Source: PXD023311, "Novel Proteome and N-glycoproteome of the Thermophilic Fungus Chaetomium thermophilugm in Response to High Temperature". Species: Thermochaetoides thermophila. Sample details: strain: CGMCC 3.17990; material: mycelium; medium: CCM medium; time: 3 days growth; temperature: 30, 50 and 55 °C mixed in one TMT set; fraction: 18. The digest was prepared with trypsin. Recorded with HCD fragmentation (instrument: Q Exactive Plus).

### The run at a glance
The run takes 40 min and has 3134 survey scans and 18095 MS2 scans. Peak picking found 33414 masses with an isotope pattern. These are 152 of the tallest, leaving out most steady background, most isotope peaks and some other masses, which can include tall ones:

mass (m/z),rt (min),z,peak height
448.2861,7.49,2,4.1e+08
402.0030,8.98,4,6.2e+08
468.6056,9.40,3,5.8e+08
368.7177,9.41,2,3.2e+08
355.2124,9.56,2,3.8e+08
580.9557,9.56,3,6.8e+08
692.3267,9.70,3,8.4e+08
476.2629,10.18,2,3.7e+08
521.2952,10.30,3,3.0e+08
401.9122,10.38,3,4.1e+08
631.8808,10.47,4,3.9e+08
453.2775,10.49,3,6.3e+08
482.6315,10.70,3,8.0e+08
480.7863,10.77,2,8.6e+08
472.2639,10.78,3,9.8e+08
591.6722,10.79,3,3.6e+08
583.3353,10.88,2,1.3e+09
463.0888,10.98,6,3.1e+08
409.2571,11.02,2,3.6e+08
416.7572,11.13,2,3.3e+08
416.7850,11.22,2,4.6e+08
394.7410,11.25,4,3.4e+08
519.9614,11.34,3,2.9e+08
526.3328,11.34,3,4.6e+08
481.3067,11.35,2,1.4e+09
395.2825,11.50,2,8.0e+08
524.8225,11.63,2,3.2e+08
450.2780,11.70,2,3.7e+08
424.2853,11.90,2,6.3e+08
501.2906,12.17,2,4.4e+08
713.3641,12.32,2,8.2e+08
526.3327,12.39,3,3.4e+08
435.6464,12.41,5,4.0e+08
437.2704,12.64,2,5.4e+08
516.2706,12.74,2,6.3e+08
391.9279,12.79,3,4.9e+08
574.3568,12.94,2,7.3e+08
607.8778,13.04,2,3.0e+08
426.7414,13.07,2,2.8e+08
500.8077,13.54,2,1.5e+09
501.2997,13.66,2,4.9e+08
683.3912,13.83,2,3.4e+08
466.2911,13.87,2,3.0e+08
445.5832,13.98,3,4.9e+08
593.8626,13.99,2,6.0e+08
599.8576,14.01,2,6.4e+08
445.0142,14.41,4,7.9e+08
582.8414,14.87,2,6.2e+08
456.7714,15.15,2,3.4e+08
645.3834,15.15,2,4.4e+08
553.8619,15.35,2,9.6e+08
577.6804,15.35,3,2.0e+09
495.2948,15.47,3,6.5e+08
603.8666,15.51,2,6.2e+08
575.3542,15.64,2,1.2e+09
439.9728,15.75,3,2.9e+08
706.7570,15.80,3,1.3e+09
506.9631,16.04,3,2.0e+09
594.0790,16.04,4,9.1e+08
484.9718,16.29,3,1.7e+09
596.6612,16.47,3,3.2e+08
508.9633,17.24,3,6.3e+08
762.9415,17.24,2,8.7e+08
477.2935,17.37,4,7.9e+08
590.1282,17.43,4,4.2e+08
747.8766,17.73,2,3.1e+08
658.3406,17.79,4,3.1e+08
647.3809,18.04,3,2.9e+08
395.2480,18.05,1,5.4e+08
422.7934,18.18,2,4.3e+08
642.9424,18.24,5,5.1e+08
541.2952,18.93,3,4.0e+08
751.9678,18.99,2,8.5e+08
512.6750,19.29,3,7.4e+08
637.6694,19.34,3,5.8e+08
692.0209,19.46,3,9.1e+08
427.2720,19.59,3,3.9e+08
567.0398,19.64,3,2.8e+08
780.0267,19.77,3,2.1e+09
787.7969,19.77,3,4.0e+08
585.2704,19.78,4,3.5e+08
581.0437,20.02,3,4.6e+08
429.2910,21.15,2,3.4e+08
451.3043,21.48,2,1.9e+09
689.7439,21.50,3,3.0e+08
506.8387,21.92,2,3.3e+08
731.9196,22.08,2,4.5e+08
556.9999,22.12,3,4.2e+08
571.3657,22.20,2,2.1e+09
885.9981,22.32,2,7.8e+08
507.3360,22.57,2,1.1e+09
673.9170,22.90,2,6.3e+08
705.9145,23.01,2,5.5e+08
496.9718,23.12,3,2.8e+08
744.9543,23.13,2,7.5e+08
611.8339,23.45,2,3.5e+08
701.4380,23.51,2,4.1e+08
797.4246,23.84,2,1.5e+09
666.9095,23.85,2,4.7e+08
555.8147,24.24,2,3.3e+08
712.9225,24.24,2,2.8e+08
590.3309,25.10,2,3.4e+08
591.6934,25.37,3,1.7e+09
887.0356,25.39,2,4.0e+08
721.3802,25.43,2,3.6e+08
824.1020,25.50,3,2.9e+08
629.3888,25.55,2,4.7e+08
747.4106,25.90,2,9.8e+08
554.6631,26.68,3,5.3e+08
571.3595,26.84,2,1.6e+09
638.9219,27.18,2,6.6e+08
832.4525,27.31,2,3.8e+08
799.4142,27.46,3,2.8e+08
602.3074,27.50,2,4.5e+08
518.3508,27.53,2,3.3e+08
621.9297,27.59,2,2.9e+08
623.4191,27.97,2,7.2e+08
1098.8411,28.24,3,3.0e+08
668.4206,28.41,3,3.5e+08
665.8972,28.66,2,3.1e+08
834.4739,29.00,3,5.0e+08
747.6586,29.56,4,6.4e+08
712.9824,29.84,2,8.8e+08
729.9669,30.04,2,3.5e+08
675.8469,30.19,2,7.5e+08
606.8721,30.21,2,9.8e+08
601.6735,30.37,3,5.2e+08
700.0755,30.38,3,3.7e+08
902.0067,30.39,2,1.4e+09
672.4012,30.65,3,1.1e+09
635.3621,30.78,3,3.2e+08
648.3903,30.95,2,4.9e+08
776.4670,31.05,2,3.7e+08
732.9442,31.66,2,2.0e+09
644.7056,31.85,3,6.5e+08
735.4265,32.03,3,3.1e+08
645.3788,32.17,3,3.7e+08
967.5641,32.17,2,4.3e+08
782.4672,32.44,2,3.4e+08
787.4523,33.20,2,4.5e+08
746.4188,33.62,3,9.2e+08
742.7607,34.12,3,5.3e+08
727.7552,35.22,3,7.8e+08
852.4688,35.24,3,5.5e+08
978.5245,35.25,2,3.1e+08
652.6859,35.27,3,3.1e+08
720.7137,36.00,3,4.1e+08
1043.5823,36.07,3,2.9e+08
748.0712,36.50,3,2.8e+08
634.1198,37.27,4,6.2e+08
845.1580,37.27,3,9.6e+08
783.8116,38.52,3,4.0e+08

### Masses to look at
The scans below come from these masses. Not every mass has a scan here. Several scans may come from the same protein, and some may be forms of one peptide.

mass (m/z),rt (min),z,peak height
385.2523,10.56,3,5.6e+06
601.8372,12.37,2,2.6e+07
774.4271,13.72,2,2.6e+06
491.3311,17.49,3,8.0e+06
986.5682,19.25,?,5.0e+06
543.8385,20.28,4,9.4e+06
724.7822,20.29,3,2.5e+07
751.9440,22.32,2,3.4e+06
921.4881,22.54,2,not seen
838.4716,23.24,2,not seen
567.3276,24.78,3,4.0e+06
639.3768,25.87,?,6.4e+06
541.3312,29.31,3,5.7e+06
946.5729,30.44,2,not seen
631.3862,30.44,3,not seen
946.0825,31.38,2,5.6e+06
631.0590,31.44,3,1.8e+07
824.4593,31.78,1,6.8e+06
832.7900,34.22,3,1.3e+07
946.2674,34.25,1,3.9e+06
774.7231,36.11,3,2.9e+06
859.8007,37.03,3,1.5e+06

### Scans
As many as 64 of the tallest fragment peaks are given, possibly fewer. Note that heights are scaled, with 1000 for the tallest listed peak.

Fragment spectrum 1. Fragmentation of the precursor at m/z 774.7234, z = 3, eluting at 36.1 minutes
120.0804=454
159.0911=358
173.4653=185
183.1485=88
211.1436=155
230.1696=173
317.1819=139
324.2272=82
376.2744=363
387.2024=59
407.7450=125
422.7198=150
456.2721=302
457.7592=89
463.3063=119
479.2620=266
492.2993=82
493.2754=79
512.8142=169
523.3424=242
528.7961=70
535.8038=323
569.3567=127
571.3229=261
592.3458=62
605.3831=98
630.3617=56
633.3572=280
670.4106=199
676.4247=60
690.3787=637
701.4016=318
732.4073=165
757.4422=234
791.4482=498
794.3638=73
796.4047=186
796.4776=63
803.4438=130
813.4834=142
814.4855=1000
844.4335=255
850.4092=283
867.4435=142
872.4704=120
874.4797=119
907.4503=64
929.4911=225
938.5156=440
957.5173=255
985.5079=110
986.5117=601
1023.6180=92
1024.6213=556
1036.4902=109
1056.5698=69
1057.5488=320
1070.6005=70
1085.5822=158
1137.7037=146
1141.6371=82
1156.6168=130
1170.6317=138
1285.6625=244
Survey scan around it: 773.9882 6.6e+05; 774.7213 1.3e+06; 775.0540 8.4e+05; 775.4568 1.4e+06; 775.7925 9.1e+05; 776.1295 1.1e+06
Suggested sequence: (tmt)-YVIADFFAEWC(cam)GPC(cam)K(tmt) isolated at M+1, 99%
From: Thioredoxin domain-containing protein (CTHT_0072080, G0SFT6, Chaetomium thermophilum)
Interpreted peaks:
* 376.27 = y1
* 633.36 = y3
* 317.18 = y3++
* 690.38 = y4
* 850.41 = y5
* 1036.49 = y6
* 492.30 = b2
* 605.38 = b3
* 676.42 = b4
* 791.45 = b5
* 938.52 = b6
* 1085.58 = b7
* 1156.62 = b8
* 1285.66 = b9
* 120.08 = Imm-F
* 159.09 = Imm-W
* 230.17 = cleaved tag

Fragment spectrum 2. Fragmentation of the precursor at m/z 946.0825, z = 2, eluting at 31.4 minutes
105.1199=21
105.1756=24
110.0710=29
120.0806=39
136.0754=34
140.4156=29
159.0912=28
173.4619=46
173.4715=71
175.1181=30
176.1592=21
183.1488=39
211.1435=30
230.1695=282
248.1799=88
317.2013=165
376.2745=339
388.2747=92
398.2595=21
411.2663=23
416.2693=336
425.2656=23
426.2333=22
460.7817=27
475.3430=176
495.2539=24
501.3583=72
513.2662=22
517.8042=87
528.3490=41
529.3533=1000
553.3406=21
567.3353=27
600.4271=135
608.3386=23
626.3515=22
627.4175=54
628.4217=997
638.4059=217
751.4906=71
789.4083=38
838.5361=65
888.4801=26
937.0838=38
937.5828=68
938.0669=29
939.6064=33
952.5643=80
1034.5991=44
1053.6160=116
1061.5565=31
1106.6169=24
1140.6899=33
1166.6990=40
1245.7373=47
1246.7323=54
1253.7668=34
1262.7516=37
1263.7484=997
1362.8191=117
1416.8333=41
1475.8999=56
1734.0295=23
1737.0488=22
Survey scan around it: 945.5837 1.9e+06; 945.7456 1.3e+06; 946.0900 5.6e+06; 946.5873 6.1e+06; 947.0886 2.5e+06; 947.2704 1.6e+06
Suggested sequence: (tmt)-SVLVPLTNSLYVK(tmt), 99%
From: Uncharacterized protein (CTHT_0008950, G0S070, Chaetomium thermophilum)
Interpreted peaks:
* 376.27 = y1
* 475.34 = y2
* 638.41 = y3
* 751.49 = y4
* 952.56 = y6
* 1053.62 = y7
* 1166.70 = y8
* 1263.75 = y9
* 1362.82 = y10
* 1475.90 = y11
* 317.20 = b1
* 416.27 = b2
* 529.35 = b3
* 628.42 = b4
* 939.61 = b7
* 1140.69 = b9
* 1253.77 = b10
* 1416.83 = b11
* 1245.74 = y9-H2O
* 1246.73 = y9-NH3
* 398.26 = b2-H2O
* 388.27 = a2
* 501.36 = a3
* 600.43 = a4
* 937.08 = p-H2O++
* 183.15 = int(PL-CO)
* 211.14 = int(PL)
* 426.23 = int(PLTN)
* 513.27 = int(PLTNS)
* 626.35 = int(PLTNSL)
* 136.08 = Imm-Y
* 230.17 = cleaved tag
* 937.58 = p-H2O++ iso1

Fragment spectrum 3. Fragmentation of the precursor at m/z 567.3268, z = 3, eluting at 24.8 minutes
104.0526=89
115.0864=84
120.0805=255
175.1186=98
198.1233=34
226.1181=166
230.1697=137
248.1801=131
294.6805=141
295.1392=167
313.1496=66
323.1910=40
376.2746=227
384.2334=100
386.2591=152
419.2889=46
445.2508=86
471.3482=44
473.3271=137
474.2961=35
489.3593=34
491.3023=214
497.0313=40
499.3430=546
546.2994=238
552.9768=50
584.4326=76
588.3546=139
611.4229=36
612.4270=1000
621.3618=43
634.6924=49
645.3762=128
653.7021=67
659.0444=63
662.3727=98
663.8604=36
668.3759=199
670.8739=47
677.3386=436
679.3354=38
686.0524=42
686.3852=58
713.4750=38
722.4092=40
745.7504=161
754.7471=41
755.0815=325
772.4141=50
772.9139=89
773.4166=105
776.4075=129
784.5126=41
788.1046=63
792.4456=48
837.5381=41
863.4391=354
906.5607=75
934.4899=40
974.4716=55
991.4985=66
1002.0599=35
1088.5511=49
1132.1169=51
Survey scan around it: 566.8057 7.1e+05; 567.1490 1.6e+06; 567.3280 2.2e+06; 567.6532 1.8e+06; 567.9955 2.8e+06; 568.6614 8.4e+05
Suggested sequence: (tmt)-GVLLPQSVMTAQAR, 99%
From: Uncharacterized protein (CTHT_0058440, G0SCU3, Chaetomium thermophilum)
Interpreted peaks:
* 175.12 = y1
* 445.25 = y4
* 546.30 = y5
* 677.34 = y6
* 776.41 = y7
* 863.44 = y8
* 991.50 = y9
* 1088.55 = y10
* 386.26 = b2
* 499.34 = b3
* 612.43 = b4
* 837.54 = b6
* 974.47 = y9-NH3
* 906.56 = b7-H2O
* 471.35 = a3
* 584.43 = a4
* 198.12 = int(PQ-CO)
* 226.12 = int(PQ)
* 295.14 = int(PQS-H2O)
* 313.15 = int(PQS)
* 104.05 = Imm-M
* 230.17 = cleaved tag

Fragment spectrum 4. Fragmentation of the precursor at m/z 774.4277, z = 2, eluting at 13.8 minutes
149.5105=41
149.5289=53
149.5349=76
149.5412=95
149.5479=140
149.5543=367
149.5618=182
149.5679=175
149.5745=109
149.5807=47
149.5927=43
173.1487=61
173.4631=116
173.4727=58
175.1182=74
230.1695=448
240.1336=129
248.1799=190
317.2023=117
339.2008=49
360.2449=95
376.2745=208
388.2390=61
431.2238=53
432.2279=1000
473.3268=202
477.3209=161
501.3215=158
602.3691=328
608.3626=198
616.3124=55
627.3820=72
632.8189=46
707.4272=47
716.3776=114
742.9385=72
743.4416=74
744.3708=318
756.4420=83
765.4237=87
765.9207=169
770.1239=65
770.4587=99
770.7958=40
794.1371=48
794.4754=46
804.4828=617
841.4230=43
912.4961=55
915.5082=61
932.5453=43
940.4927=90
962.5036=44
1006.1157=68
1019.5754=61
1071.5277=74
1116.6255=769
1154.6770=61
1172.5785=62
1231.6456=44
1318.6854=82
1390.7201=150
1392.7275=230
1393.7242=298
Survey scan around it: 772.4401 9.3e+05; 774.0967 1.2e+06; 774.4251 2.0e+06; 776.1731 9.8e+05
Suggested sequence: (tmt)-SDPSQPVMTK(tmt), 99%
From: Putative carbohydrate transmembrane transporter protein (CTHT_0060250, G0SEZ6, Chaetomium thermophilum)
Interpreted peaks:
* 376.27 = y1
* 477.32 = y2
* 608.36 = y3
* 707.43 = y4
* 804.48 = y5
* 932.55 = y6
* 1019.58 = y7
* 1116.63 = y8
* 1231.65 = y9
* 317.20 = b1
* 432.23 = b2
* 616.31 = b4
* 744.37 = b5
* 841.42 = b6
* 940.49 = b7
* 1071.53 = b8
* 1172.58 = b9
* 915.51 = y6-NH3
* 716.38 = a5
* 912.50 = a7
* 765.42 = p-H2O++
* 765.92 = p-NH3++
* 230.17 = cleaved tag

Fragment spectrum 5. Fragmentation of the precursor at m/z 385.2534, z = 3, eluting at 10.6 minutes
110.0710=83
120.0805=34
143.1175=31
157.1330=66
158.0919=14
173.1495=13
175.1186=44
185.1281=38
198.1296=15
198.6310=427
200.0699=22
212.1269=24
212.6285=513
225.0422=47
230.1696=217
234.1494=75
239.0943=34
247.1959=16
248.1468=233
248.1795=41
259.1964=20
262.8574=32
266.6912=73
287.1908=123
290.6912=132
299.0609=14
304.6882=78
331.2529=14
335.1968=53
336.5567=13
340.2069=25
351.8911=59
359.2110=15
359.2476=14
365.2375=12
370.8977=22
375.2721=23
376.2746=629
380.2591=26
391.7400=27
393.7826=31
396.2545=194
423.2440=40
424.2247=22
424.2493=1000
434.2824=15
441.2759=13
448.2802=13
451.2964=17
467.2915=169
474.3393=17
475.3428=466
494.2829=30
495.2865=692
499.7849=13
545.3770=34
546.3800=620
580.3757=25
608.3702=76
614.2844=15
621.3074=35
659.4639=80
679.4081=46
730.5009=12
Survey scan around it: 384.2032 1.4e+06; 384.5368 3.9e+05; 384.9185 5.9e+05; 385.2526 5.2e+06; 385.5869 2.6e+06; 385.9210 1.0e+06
Suggested sequence: (tmt)-GHALAVK(tmt), 99%
From: Mitochondrial GTPase 2-like protein (CTHT_0030040, G0S8I8, Chaetomium thermophilum)
Interpreted peaks:
* 376.27 = y1
* 475.34 = y2
* 546.38 = y3
* 659.46 = y4
* 730.50 = y5
* 434.28 = y6++
* 287.19 = b1
* 424.25 = b2
* 212.63 = b2++
* 495.29 = b3
* 248.15 = b3++
* 608.37 = b4
* 304.69 = b4++
* 679.41 = b5
* 340.21 = b5++
* 359.25 = y1-NH3
* 259.20 = a1
* 396.25 = a2
* 467.29 = a3
* 580.38 = a4
* 157.13 = int(AL-CO)
* 185.13 = int(AL)
* 110.07 = Imm-H
* 230.17 = cleaved tag

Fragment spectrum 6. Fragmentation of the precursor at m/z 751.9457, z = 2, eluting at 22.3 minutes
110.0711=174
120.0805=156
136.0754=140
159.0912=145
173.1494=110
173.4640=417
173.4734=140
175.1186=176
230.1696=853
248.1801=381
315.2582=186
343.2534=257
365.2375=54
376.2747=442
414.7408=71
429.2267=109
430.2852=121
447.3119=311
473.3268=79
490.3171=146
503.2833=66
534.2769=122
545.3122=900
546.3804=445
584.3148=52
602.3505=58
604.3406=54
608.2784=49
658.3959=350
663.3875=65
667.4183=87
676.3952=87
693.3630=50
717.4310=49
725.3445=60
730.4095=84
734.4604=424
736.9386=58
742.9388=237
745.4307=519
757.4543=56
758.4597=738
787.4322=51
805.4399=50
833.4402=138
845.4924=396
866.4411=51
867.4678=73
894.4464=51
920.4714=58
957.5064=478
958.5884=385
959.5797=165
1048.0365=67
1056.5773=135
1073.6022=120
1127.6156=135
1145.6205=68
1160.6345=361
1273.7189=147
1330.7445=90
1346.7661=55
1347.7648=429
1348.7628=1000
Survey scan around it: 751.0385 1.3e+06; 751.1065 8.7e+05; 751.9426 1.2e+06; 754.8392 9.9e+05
Suggested sequence: (tmt)-LSDLSPDVAK(tmt), 99%
From: Mitochondrial escape protein 2 (CTHT_0007450, G0RYP8, Chaetomium thermophilum)
Interpreted peaks:
* 376.27 = y1
* 447.31 = y2
* 546.38 = y3
* 758.46 = y5
* 845.49 = y6
* 1073.60 = y8
* 1160.63 = y9
* 343.25 = b1
* 430.29 = b2
* 545.31 = b3
* 658.40 = b4
* 745.43 = b5
* 957.51 = b7
* 1056.58 = b8
* 1127.62 = b9
* 414.74 = y6-NH3++
* 315.26 = a1
* 717.43 = a5
* 742.94 = p-H2O++
* 230.17 = cleaved tag

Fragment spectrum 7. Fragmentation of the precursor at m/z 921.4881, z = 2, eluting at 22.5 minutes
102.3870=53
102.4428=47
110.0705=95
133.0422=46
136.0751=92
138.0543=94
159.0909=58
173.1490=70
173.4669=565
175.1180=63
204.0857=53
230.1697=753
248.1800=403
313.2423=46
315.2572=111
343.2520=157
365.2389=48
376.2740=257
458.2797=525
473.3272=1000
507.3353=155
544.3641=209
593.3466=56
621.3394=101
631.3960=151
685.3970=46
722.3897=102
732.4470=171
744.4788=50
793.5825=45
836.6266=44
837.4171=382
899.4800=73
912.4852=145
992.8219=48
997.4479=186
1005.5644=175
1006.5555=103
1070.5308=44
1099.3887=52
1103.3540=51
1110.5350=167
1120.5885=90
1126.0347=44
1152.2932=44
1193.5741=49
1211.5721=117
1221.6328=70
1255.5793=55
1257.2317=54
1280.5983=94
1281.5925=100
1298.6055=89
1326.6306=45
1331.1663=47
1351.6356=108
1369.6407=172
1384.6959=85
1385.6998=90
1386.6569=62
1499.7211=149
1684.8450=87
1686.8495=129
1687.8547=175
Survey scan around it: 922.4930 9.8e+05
Suggested sequence: (tmt)-IDYTDC(cam)LTSAPK(tmt), 99%
From: Phospholipid-transporting ATPase accessory subunit CDC50 (CDC50, G0SDN0, Chaetomium thermophilum)
Interpreted peaks:
* 376.27 = y1
* 473.33 = y2
* 544.36 = y3
* 631.40 = y4
* 732.45 = y5
* 1005.56 = y7
* 1120.59 = y8
* 1221.63 = y9
* 1384.70 = y10
* 1499.72 = y11
* 343.25 = b1
* 458.28 = b2
* 621.34 = b3
* 722.39 = b4
* 837.42 = b5
* 997.45 = b6
* 1110.54 = b7
* 1211.57 = b8
* 1298.61 = b9
* 1369.64 = b10
* 1193.57 = b8-H2O
* 1280.60 = b9-H2O
* 1351.64 = b10-H2O
* 315.26 = a1
* 593.35 = a3
* 912.49 = p-H2O++
* 133.04 = Imm-C(cam)
* 136.08 = Imm-Y
* 230.17 = cleaved tag
* 1281.59 = b9-H2O iso1
* 1385.70 = y10 iso1

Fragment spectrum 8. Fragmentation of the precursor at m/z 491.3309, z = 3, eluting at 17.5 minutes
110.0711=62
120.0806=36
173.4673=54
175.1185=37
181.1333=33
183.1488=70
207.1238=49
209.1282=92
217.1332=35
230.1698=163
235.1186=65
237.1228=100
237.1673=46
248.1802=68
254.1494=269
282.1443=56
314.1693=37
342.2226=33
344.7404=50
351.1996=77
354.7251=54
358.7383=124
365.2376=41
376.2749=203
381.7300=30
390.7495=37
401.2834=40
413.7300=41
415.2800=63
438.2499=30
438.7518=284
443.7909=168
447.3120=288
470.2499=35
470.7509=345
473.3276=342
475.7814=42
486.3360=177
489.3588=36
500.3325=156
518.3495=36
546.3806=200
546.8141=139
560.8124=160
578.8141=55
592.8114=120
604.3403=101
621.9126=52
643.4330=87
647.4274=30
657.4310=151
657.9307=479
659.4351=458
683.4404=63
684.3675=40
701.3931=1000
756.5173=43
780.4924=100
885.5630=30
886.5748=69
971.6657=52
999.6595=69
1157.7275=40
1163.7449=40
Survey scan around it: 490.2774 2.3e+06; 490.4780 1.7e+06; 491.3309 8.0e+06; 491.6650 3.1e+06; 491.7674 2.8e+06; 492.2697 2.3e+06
Suggested sequence: (tmt)-K(tmt)ELGLPK(tmt), 75%; (tmt)-K(tmt)EIGIPK(tmt), 20%
From: DNA polymerase alpha subunit B (CTHT_0069650, G0SHD6, Chaetomium thermophilum)
Interpreted peaks for the leading candidate:
* 376.27 = y1
* 473.33 = y2
* 237.17 = y2++
* 643.43 = y4
* 756.52 = y5
* 885.56 = y6
* 358.74 = b2++
* 415.28 = b3++
* 886.57 = b4
* 443.79 = b4++
* 999.66 = b5
* 500.33 = b5++
* 971.67 = a5
* 230.17 = cleaved tag

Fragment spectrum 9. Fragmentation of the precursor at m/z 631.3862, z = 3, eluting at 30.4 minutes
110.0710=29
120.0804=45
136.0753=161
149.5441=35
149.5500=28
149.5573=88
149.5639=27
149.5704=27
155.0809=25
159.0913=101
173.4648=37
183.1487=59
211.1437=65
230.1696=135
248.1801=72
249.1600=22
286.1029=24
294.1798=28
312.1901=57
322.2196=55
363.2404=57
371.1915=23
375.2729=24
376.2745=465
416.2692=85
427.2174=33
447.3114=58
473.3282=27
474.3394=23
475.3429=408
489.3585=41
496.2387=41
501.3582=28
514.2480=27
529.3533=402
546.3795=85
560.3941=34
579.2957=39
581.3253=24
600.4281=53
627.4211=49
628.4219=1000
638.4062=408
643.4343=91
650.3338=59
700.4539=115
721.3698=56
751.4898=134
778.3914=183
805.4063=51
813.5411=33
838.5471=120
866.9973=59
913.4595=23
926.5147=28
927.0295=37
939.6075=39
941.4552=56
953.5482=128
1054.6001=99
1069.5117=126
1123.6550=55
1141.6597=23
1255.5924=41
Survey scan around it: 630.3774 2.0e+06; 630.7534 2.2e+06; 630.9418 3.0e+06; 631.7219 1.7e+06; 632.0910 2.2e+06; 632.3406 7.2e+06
Compared with scan 2, the neutral mass is about 0.99 Da heavier. Recurring here: scan 2's b2, b3, b4, b7, y1, y2, y3 and y4. Moved by the same mass: that scan's b9 to 1141.66, y6 to 953.55, y7 to 1054.60.
Suggested sequence: (tmt)-SVLVPLTN(deam)SLYVK(tmt), 98%
From: Uncharacterized protein (CTHT_0008950, G0S070, Chaetomium thermophilum)
Interpreted peaks:
* 376.27 = y1
* 475.34 = y2
* 638.41 = y3
* 751.49 = y4
* 953.55 = y6
* 1054.60 = y7
* 416.27 = b2
* 529.35 = b3
* 628.42 = b4
* 939.61 = b7
* 1141.66 = b9
* 1123.66 = b9-H2O
* 501.36 = a3
* 600.43 = a4
* 183.15 = int(PL-CO)
* 211.14 = int(PL)
* 294.18 = int(PLT-H2O)
* 312.19 = int(PLT)
* 427.22 = int(PLTN(deam))
* 514.25 = int(PLTN(deam)S)
* 136.08 = Imm-Y
* 230.17 = cleaved tag

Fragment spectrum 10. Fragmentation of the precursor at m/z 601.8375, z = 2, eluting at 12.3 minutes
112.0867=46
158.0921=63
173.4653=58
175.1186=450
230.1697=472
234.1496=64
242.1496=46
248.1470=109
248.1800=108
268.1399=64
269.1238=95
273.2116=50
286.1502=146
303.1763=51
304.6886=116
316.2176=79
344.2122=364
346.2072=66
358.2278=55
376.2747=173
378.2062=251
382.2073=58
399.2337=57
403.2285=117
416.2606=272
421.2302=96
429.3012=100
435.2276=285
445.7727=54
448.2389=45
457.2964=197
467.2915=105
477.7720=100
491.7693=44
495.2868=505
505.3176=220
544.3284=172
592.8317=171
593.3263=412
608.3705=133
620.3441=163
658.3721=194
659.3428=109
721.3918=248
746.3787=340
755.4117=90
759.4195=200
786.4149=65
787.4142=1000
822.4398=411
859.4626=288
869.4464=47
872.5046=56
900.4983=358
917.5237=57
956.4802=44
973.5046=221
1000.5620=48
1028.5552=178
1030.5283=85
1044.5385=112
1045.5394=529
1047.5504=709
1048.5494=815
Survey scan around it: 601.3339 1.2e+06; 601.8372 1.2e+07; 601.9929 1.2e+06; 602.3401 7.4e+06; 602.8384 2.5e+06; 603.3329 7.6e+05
Suggested sequence: (tmt)-NLSGGELQR, 99%
From: Translation initiation factor RLI1 (RLI1, G0SEV9, Chaetomium thermophilum)
Interpreted peaks:
* 175.12 = y1
* 303.18 = y2
* 416.26 = y3
* 659.34 = y6
* 746.38 = y7
* 859.46 = y8
* 344.21 = b1
* 457.30 = b2
* 544.33 = b3
* 658.37 = b5
* 787.41 = b6
* 900.50 = b7
* 1028.56 = b8
* 158.09 = y1-NH3
* 286.15 = y2-NH3
* 399.23 = y3-NH3
* 421.23 = y8-H2O++
* 316.22 = a1
* 429.30 = a2
* 759.42 = a6
* 872.50 = a7
* 1000.56 = a8
* 592.83 = p-H2O++
* 593.33 = p-NH3++
* 242.15 = int(LQ)
* 112.09 = Imm-R-NH3
* 230.17 = cleaved tag

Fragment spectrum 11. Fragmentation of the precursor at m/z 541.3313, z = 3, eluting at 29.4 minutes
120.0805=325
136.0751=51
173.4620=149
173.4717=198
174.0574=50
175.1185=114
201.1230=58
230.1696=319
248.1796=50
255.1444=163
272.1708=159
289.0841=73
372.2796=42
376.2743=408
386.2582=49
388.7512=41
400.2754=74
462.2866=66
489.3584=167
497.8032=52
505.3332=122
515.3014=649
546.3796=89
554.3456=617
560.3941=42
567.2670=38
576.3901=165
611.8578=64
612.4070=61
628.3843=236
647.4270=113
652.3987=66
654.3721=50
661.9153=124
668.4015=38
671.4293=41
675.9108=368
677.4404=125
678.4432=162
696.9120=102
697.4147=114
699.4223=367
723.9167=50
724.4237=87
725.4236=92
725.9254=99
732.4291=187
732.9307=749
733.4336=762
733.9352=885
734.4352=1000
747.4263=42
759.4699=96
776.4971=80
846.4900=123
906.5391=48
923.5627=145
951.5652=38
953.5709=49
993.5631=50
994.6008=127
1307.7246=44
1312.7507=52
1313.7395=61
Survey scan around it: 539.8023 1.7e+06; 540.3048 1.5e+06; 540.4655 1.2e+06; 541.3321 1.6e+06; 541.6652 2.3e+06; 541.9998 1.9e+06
Suggested sequence: (tmt)-GLDLAFFK(tmt)PR, 99%
From: Peptide hydrolase (CTHT_0068250, G0SH07, Chaetomium thermophilum)
Interpreted peaks:
* 175.12 = y1
* 272.17 = y2
* 776.50 = y4
* 388.75 = y4++
* 923.56 = y5
* 462.29 = y5++
* 994.60 = y6
* 497.80 = y6++
* 554.35 = y7++
* 611.86 = y8++
* 668.40 = y9++
* 400.28 = b2
* 515.30 = b3
* 628.38 = b4
* 699.42 = b5
* 846.49 = b6
* 993.56 = b7
* 675.91 = b8++
* 255.14 = y2-NH3
* 612.41 = y3-NH3
* 759.47 = y4-NH3
* 906.54 = y5-NH3
* 372.28 = a2
* 671.43 = a5
* 652.40 = int(FFK(tmt))
* 120.08 = Imm-F
* 230.17 = cleaved tag

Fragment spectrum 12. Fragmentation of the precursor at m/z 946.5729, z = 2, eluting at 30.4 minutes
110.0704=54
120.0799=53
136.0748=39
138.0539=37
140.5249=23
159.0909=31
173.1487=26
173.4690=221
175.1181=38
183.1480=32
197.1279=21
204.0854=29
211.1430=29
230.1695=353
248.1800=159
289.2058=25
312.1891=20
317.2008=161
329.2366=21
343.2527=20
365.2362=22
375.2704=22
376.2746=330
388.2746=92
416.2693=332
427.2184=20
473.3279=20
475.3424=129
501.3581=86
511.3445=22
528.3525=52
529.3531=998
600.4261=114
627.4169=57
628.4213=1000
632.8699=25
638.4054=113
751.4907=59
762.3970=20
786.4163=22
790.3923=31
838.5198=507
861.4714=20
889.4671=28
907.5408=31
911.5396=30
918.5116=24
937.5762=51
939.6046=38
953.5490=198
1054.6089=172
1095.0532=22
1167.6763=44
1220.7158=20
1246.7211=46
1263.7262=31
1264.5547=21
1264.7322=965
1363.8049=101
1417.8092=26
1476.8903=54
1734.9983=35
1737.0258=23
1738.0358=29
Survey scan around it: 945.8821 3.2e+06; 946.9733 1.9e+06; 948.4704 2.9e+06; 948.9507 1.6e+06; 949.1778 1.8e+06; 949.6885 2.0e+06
Same neutral mass as scan 9, at another charge and at about the same time. The peaks in common include that scan's b3, b4, b7, y1, y2, y3, y4 and y6.
Suggested sequence: (tmt)-SVLVPLTN(deam)SLYVK(tmt), 99%
From: Uncharacterized protein (CTHT_0008950, G0S070, Chaetomium thermophilum)
Interpreted peaks:
* 376.27 = y1
* 475.34 = y2
* 638.41 = y3
* 751.49 = y4
* 838.52 = y5
* 953.55 = y6
* 1167.68 = y8
* 1264.73 = y9
* 632.87 = y9++
* 1363.80 = y10
* 1476.89 = y11
* 317.20 = b1
* 416.27 = b2
* 529.35 = b3
* 628.42 = b4
* 939.60 = b7
* 1417.81 = b11
* 1246.72 = y9-H2O
* 511.34 = b3-H2O
* 289.21 = a1
* 388.27 = a2
* 501.36 = a3
* 600.43 = a4
* 937.58 = p-H2O++
* 183.15 = int(PL-CO)
* 197.13 = int(VP)
* 211.14 = int(PL)
* 312.19 = int(PLT)
* 427.22 = int(PLTN(deam))
* 136.07 = Imm-Y
* 230.17 = cleaved tag

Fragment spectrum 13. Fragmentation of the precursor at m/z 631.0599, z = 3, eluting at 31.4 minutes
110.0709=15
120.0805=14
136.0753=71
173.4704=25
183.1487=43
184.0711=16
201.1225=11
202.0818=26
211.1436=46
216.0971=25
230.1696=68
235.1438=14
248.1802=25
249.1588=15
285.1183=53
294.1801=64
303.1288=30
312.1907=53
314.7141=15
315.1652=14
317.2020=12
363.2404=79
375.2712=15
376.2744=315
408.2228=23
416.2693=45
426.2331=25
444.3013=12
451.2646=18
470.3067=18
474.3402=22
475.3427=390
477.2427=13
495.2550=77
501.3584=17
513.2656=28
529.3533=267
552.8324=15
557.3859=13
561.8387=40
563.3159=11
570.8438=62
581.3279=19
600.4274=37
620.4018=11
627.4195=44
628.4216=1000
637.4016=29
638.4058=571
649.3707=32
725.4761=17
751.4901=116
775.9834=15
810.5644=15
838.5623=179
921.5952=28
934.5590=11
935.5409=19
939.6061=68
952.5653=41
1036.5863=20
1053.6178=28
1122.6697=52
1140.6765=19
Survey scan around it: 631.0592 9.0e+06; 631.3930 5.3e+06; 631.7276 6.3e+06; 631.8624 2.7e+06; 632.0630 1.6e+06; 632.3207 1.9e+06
Same neutral mass as scan 2, at another charge and at about the same time. Shared peaks include scan 2's b7, b9, y1, y2, y3, y4, y6 and y7.
Suggested sequence: (tmt)-SVLVPLTNSLYVK(tmt), 99%
From: Uncharacterized protein (CTHT_0008950, G0S070, Chaetomium thermophilum)
Interpreted peaks:
* 376.27 = y1
* 475.34 = y2
* 638.41 = y3
* 751.49 = y4
* 952.57 = y6
* 1053.62 = y7
* 317.20 = b1
* 416.27 = b2
* 529.35 = b3
* 628.42 = b4
* 725.48 = b5
* 838.56 = b6
* 939.61 = b7
* 1140.68 = b9
* 934.56 = y6-H2O
* 935.54 = y6-NH3
* 1036.59 = y7-NH3
* 921.60 = b7-H2O
* 1122.67 = b9-H2O
* 501.36 = a3
* 600.43 = a4
* 810.56 = a6
* 183.15 = int(PL-CO)
* 184.07 = int(NS-H2O)
* 201.12 = int(SL)
* 202.08 = int(NS)
* 211.14 = int(PL)
* 216.10 = int(TN)
* 285.12 = int(TNS-H2O)
* 294.18 = int(PLT-H2O)
* 303.13 = int(TNS)
* 312.19 = int(PLT)
* 315.17 = int(NSL)
* 426.23 = int(PLTN)
* 513.27 = int(PLTNS)
* 136.08 = Imm-Y
* 230.17 = cleaved tag

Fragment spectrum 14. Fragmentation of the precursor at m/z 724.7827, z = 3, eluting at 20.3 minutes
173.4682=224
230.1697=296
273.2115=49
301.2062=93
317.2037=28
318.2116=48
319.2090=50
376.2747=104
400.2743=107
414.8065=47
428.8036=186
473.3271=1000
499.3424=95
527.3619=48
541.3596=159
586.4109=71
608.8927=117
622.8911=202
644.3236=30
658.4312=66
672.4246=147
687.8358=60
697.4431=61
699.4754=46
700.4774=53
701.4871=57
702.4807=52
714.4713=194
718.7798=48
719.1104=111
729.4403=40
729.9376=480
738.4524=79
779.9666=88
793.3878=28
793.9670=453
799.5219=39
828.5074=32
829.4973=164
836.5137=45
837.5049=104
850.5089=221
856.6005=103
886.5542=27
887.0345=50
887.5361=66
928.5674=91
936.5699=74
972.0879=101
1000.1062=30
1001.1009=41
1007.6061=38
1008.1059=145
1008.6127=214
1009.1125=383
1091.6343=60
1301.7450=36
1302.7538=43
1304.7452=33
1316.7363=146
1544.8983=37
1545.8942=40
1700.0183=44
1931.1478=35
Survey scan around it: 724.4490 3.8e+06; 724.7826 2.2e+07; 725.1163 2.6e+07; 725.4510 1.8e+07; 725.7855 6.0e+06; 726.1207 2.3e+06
Suggested sequence: (tmt)-AVVK(tmt)PQYVDQIPK(tmt), 99%
From: Translation initiation factor RLI1 (RLI1, G0SEV9, Chaetomium thermophilum)
Interpreted peaks:
* 376.27 = y1
* 473.33 = y2
* 586.41 = y3
* 714.47 = y4
* 829.50 = y5
* 928.57 = y6
* 1091.63 = y7
* 1316.74 = y9
* 837.50 = y10++
* 887.03 = y11++
* 936.57 = y12++
* 301.21 = b1
* 400.27 = b2
* 499.34 = b3
* 856.60 = b4
* 428.80 = b4++
* 541.36 = b6++
* 622.89 = b7++
* 672.42 = b8++
* 729.94 = b9++
* 793.97 = b10++
* 1700.02 = b11
* 850.51 = b11++
* 697.44 = y4-NH3
* 273.21 = a1
* 718.78 = p-H2O+++
* 719.11 = p-NH3+++
* 230.17 = cleaved tag
* 887.54 = y11++ iso1

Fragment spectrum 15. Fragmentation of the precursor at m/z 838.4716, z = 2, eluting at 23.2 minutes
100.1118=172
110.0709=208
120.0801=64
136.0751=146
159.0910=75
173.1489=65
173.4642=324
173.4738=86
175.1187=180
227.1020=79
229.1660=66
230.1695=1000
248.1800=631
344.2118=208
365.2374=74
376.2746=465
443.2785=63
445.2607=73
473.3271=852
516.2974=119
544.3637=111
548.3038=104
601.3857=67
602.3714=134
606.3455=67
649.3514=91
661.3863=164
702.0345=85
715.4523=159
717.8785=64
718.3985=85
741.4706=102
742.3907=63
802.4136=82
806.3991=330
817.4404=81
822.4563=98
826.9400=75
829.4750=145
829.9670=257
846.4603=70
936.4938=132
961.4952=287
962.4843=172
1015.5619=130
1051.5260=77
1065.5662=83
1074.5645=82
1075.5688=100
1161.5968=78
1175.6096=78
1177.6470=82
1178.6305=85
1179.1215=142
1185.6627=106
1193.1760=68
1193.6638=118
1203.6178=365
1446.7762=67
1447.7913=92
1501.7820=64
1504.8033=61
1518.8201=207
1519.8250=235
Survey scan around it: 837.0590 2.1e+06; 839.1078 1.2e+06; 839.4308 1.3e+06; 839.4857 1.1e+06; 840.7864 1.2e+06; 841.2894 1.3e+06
Suggested sequence: (tmt)-NFGIGQDIQ(deam)PK(tmt), 99%
From: 60S ribosomal protein L8 (CTHT_0042550, G0SAJ9, Chaetomium thermophilum)
Interpreted peaks:
* 376.27 = y1
* 473.33 = y2
* 602.37 = y3
* 715.45 = y4
* 1015.56 = y7
* 1185.66 = y9
* 344.21 = b1
* 548.30 = b3
* 661.39 = b4
* 718.40 = b5
* 846.46 = b6
* 961.50 = b7
* 1074.56 = b8
* 1203.62 = b9
* 829.48 = p-H2O++
* 829.97 = p-NH3++
* 120.08 = Imm-F
* 230.17 = cleaved tag
* 1075.57 = b8 iso1

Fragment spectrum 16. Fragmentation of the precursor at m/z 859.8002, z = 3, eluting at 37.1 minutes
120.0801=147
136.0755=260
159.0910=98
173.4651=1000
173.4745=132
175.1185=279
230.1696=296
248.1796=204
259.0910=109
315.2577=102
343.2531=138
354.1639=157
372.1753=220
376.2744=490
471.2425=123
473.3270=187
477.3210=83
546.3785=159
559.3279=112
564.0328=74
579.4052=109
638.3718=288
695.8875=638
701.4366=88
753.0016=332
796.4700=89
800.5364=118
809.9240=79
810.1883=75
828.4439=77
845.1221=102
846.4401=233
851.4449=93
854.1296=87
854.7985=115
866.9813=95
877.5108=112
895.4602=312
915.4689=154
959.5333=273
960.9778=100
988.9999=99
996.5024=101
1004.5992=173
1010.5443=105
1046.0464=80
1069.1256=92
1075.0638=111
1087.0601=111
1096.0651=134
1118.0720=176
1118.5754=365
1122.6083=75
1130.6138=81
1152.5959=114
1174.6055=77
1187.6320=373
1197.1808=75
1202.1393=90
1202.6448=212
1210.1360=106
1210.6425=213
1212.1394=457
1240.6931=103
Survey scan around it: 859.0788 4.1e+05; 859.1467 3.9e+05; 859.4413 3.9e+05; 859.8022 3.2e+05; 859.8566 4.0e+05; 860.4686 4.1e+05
Suggested sequence: (tmt)-LSEASEILDDRIEEFITLVR, 99%
From: DNA polymerase alpha subunit B (CTHT_0069650, G0SHD6, Chaetomium thermophilum)
Interpreted peaks:
* 175.12 = y1
* 877.51 = y7
* 638.37 = y10++
* 695.89 = y11++
* 1118.07 = y19++
* 343.25 = b1
* 559.33 = b3
* 846.44 = b6
* 1187.63 = b9
* 915.47 = b14++
* 989.00 = b15++
* 1096.07 = b17++
* 1152.60 = b18++
* 1202.14 = b19++
* 1087.06 = b17-H2O++
* 315.26 = a1
* 854.13 = p-NH3+++
* 354.16 = int(IEE-H2O)
* 372.18 = int(IEE)
* 471.24 = int(EILD)
* 120.08 = Imm-F
* 230.17 = cleaved tag
* 1118.58 = y19++ iso1
* 1202.64 = b19++ iso1

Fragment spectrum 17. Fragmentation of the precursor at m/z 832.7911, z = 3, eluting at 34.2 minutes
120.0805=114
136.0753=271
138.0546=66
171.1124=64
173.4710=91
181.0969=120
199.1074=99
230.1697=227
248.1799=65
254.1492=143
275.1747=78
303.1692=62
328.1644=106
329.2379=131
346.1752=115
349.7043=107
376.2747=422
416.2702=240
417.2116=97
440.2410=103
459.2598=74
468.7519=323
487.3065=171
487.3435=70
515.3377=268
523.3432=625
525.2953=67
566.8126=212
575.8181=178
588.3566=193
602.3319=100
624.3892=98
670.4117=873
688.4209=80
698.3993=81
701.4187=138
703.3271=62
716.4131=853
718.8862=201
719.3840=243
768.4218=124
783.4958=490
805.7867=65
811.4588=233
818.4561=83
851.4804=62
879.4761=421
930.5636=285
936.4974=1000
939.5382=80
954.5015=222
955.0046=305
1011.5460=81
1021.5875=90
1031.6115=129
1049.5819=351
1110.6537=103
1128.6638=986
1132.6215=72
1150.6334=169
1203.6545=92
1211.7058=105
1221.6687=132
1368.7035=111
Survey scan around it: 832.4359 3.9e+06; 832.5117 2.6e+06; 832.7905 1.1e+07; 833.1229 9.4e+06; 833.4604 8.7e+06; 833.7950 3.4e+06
Suggested sequence: (tmt)-SVATQYGITAM(ox)PTFLFFK(tmt), 98%
From: Thioredoxin domain-containing protein (CTHT_0072080, G0SFT6, Chaetomium thermophilum)
Interpreted peaks:
* 376.27 = y1
* 523.34 = y2
* 670.41 = y3
* 783.50 = y4
* 930.56 = y5
* 1031.61 = y6
* 1128.66 = y7
* 955.00 = y14++
* 416.27 = b2
* 487.31 = b3
* 588.36 = b4
* 716.41 = b5
* 879.48 = b6
* 936.50 = b7
* 1049.58 = b8
* 1150.63 = b9
* 1221.67 = b10
* 1368.70 = b11
* 1110.65 = y7-H2O
* 1211.71 = y8-CH4SO
* 698.40 = b5-H2O
* 1132.62 = b9-H2O
* 1203.65 = b10-H2O
* 688.42 = a5
* 851.48 = a6
* 1021.59 = a8
* 811.46 = p-CH4SO+++
* 171.11 = int(VA)
* 181.10 = int(PT-H2O)
* 199.11 = int(PT)
* 328.16 = int(PTF-H2O)
* 346.18 = int(PTF)
* 459.26 = int(PTFL)
* 120.08 = Imm-F
* 136.08 = Imm-Y
* 230.17 = cleaved tag

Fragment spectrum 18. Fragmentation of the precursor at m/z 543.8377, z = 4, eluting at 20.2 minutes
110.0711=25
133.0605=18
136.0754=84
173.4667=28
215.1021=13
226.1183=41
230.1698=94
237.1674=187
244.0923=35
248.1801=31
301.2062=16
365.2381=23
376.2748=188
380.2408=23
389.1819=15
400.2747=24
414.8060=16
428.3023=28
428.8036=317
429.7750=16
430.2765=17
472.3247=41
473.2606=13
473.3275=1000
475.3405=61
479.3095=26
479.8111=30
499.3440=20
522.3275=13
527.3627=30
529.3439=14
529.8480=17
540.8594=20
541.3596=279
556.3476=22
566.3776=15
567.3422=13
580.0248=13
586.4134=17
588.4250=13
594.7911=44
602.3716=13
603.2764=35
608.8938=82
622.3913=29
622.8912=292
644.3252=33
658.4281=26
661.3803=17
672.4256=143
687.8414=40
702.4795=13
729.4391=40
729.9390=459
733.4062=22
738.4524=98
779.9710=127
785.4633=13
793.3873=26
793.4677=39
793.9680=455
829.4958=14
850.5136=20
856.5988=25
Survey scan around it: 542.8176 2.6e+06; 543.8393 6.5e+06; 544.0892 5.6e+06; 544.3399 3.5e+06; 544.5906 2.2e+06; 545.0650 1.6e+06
The same neutral mass as scan 14, at another charge and at about the same time. The peaks in common include scan 14's b8++, b9++, b10++, b11++, y1, y2, y3 and y5.
Suggested sequence: (tmt)-AVVK(tmt)PQYVDQIPK(tmt), 99%
From: Translation initiation factor RLI1 (RLI1, G0SEV9, Chaetomium thermophilum)
Interpreted peaks:
* 376.27 = y1
* 473.33 = y2
* 237.17 = y2++
* 586.41 = y3
* 829.50 = y5
* 301.21 = b1
* 400.27 = b2
* 499.34 = b3
* 856.60 = b4
* 428.80 = b4++
* 541.36 = b6++
* 622.89 = b7++
* 672.43 = b8++
* 729.94 = b9++
* 793.97 = b10++
* 850.51 = b11++
* 215.10 = int(VD)
* 226.12 = int(PQ)
* 244.09 = int(DQ)
* 389.18 = int(PQY)
* 603.28 = int(PQYVD)
* 136.08 = Imm-Y
* 230.17 = cleaved tag

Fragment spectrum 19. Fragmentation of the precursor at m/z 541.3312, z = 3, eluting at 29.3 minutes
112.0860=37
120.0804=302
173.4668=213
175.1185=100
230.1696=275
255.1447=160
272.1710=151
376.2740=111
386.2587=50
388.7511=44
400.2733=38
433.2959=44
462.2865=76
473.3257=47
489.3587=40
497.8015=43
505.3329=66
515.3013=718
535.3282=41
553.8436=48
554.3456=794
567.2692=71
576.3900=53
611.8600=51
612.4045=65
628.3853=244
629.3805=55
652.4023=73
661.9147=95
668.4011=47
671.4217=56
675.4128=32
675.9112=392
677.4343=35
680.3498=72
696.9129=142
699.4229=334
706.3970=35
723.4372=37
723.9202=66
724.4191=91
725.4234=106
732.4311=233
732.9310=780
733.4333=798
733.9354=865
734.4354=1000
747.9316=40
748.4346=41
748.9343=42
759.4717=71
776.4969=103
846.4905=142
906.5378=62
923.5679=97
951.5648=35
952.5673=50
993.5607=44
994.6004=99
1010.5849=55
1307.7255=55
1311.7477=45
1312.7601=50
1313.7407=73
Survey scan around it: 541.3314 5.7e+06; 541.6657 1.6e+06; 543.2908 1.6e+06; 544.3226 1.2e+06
Same precursor as scan 11 and at about the same time. Recurring here: scan 11's y4++, y5, y5++, y6, y6++, y7++, y8++ and y9++.
Suggested sequence: (tmt)-GLDLAFFK(tmt)PR, 99%
From: Peptide hydrolase (CTHT_0068250, G0SH07, Chaetomium thermophilum)
Interpreted peaks:
* 175.12 = y1
* 272.17 = y2
* 776.50 = y4
* 388.75 = y4++
* 923.57 = y5
* 462.29 = y5++
* 994.60 = y6
* 497.80 = y6++
* 554.35 = y7++
* 611.86 = y8++
* 668.40 = y9++
* 400.27 = b2
* 515.30 = b3
* 628.39 = b4
* 699.42 = b5
* 846.49 = b6
* 993.56 = b7
* 675.91 = b8++
* 255.14 = y2-NH3
* 612.40 = y3-NH3
* 759.47 = y4-NH3
* 906.54 = y5-NH3
* 535.33 = p-H2O+++
* 505.33 = int(FK(tmt))
* 652.40 = int(FFK(tmt))
* 723.44 = int(AFFK(tmt))
* 112.09 = Imm-R-NH3
* 120.08 = Imm-F
* 230.17 = cleaved tag

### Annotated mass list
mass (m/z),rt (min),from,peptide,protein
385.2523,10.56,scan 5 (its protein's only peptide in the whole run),(tmt)-GHALAVK(tmt),Mitochondrial GTPase 2-like protein (G0S8I8) (rests on one peptide)
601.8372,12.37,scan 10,(tmt)-NLSGGELQR,RLI1
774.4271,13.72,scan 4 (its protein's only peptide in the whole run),(tmt)-SDPSQPVMTK(tmt),Putative carbohydrate transmembrane transporter protein (G0SEZ6) (rests on one peptide)
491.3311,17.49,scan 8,(tmt)-K(tmt)ELGLPK(tmt) (I or L uncertain),DNA polymerase alpha subunit B (G0SHD6)
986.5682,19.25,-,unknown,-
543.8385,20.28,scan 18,(tmt)-AVVK(tmt)PQYVDQIPK(tmt),RLI1
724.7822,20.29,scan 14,(tmt)-AVVK(tmt)PQYVDQIPK(tmt),RLI1
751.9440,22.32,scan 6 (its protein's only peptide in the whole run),(tmt)-LSDLSPDVAK(tmt),Mitochondrial escape protein 2 (G0RYP8) (rests on one peptide)
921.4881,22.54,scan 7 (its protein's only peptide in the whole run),(tmt)-IDYTDC(cam)LTSAPK(tmt),CDC50 (rests on one peptide)
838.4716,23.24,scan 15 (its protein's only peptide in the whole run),(tmt)-NFGIGQDIQ(deam)PK(tmt),60S ribosomal protein L8 (G0SAJ9) (rests on one peptide)
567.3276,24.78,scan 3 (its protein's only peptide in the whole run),(tmt)-GVLLPQSVMTAQAR,Uncharacterized protein (G0SCU3) (rests on one peptide)
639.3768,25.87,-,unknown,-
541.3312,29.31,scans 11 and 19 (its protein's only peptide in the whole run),(tmt)-GLDLAFFK(tmt)PR,Peptide hydrolase (G0SH07) (rests on one peptide)
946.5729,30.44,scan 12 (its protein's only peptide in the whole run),(tmt)-SVLVPLTN(deam)SLYVK(tmt),Uncharacterized protein (G0S070) (rests on one peptide)
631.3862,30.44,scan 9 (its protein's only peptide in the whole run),(tmt)-SVLVPLTN(deam)SLYVK(tmt),Uncharacterized protein (G0S070) (rests on one peptide)
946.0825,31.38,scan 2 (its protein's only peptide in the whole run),(tmt)-SVLVPLTNSLYVK(tmt),Uncharacterized protein (G0S070) (rests on one peptide)
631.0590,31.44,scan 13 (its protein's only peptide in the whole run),(tmt)-SVLVPLTNSLYVK(tmt),Uncharacterized protein (G0S070) (rests on one peptide)
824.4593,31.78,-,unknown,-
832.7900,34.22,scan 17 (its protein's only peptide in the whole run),(tmt)-SVATQYGITAM(ox)PTFLFFK(tmt),Thioredoxin domain-containing protein (G0SFT6) (rests on one peptide)
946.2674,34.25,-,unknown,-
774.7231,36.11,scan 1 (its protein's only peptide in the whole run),(tmt)-YVIADFFAEWC(cam)GPC(cam)K(tmt) isolated at M+1,Thioredoxin domain-containing protein (G0SFT6) (rests on one peptide)
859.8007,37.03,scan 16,(tmt)-LSEASEILDDRIEEFITLVR,DNA polymerase alpha subunit B (G0SHD6)

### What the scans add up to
- Scans 1 and 17: 2 peptides of Thioredoxin domain-containing protein (CTHT_0072080, G0SFT6, Chaetomium thermophilum). These scans cover residues 23-37 and 68-85 of its 133 residues.
- Scans 8 and 16: 2 peptides of DNA polymerase alpha subunit B (CTHT_0069650, G0SHD6, Chaetomium thermophilum). These scans cover residues 268-287 and 536-542 of its 718 residues.
- Scans 10, 14 and 18: 2 peptides of Translation initiation factor RLI1 (RLI1, G0SEV9, Chaetomium thermophilum). These scans cover residues 166-178 and 464-472 of its 611 residues.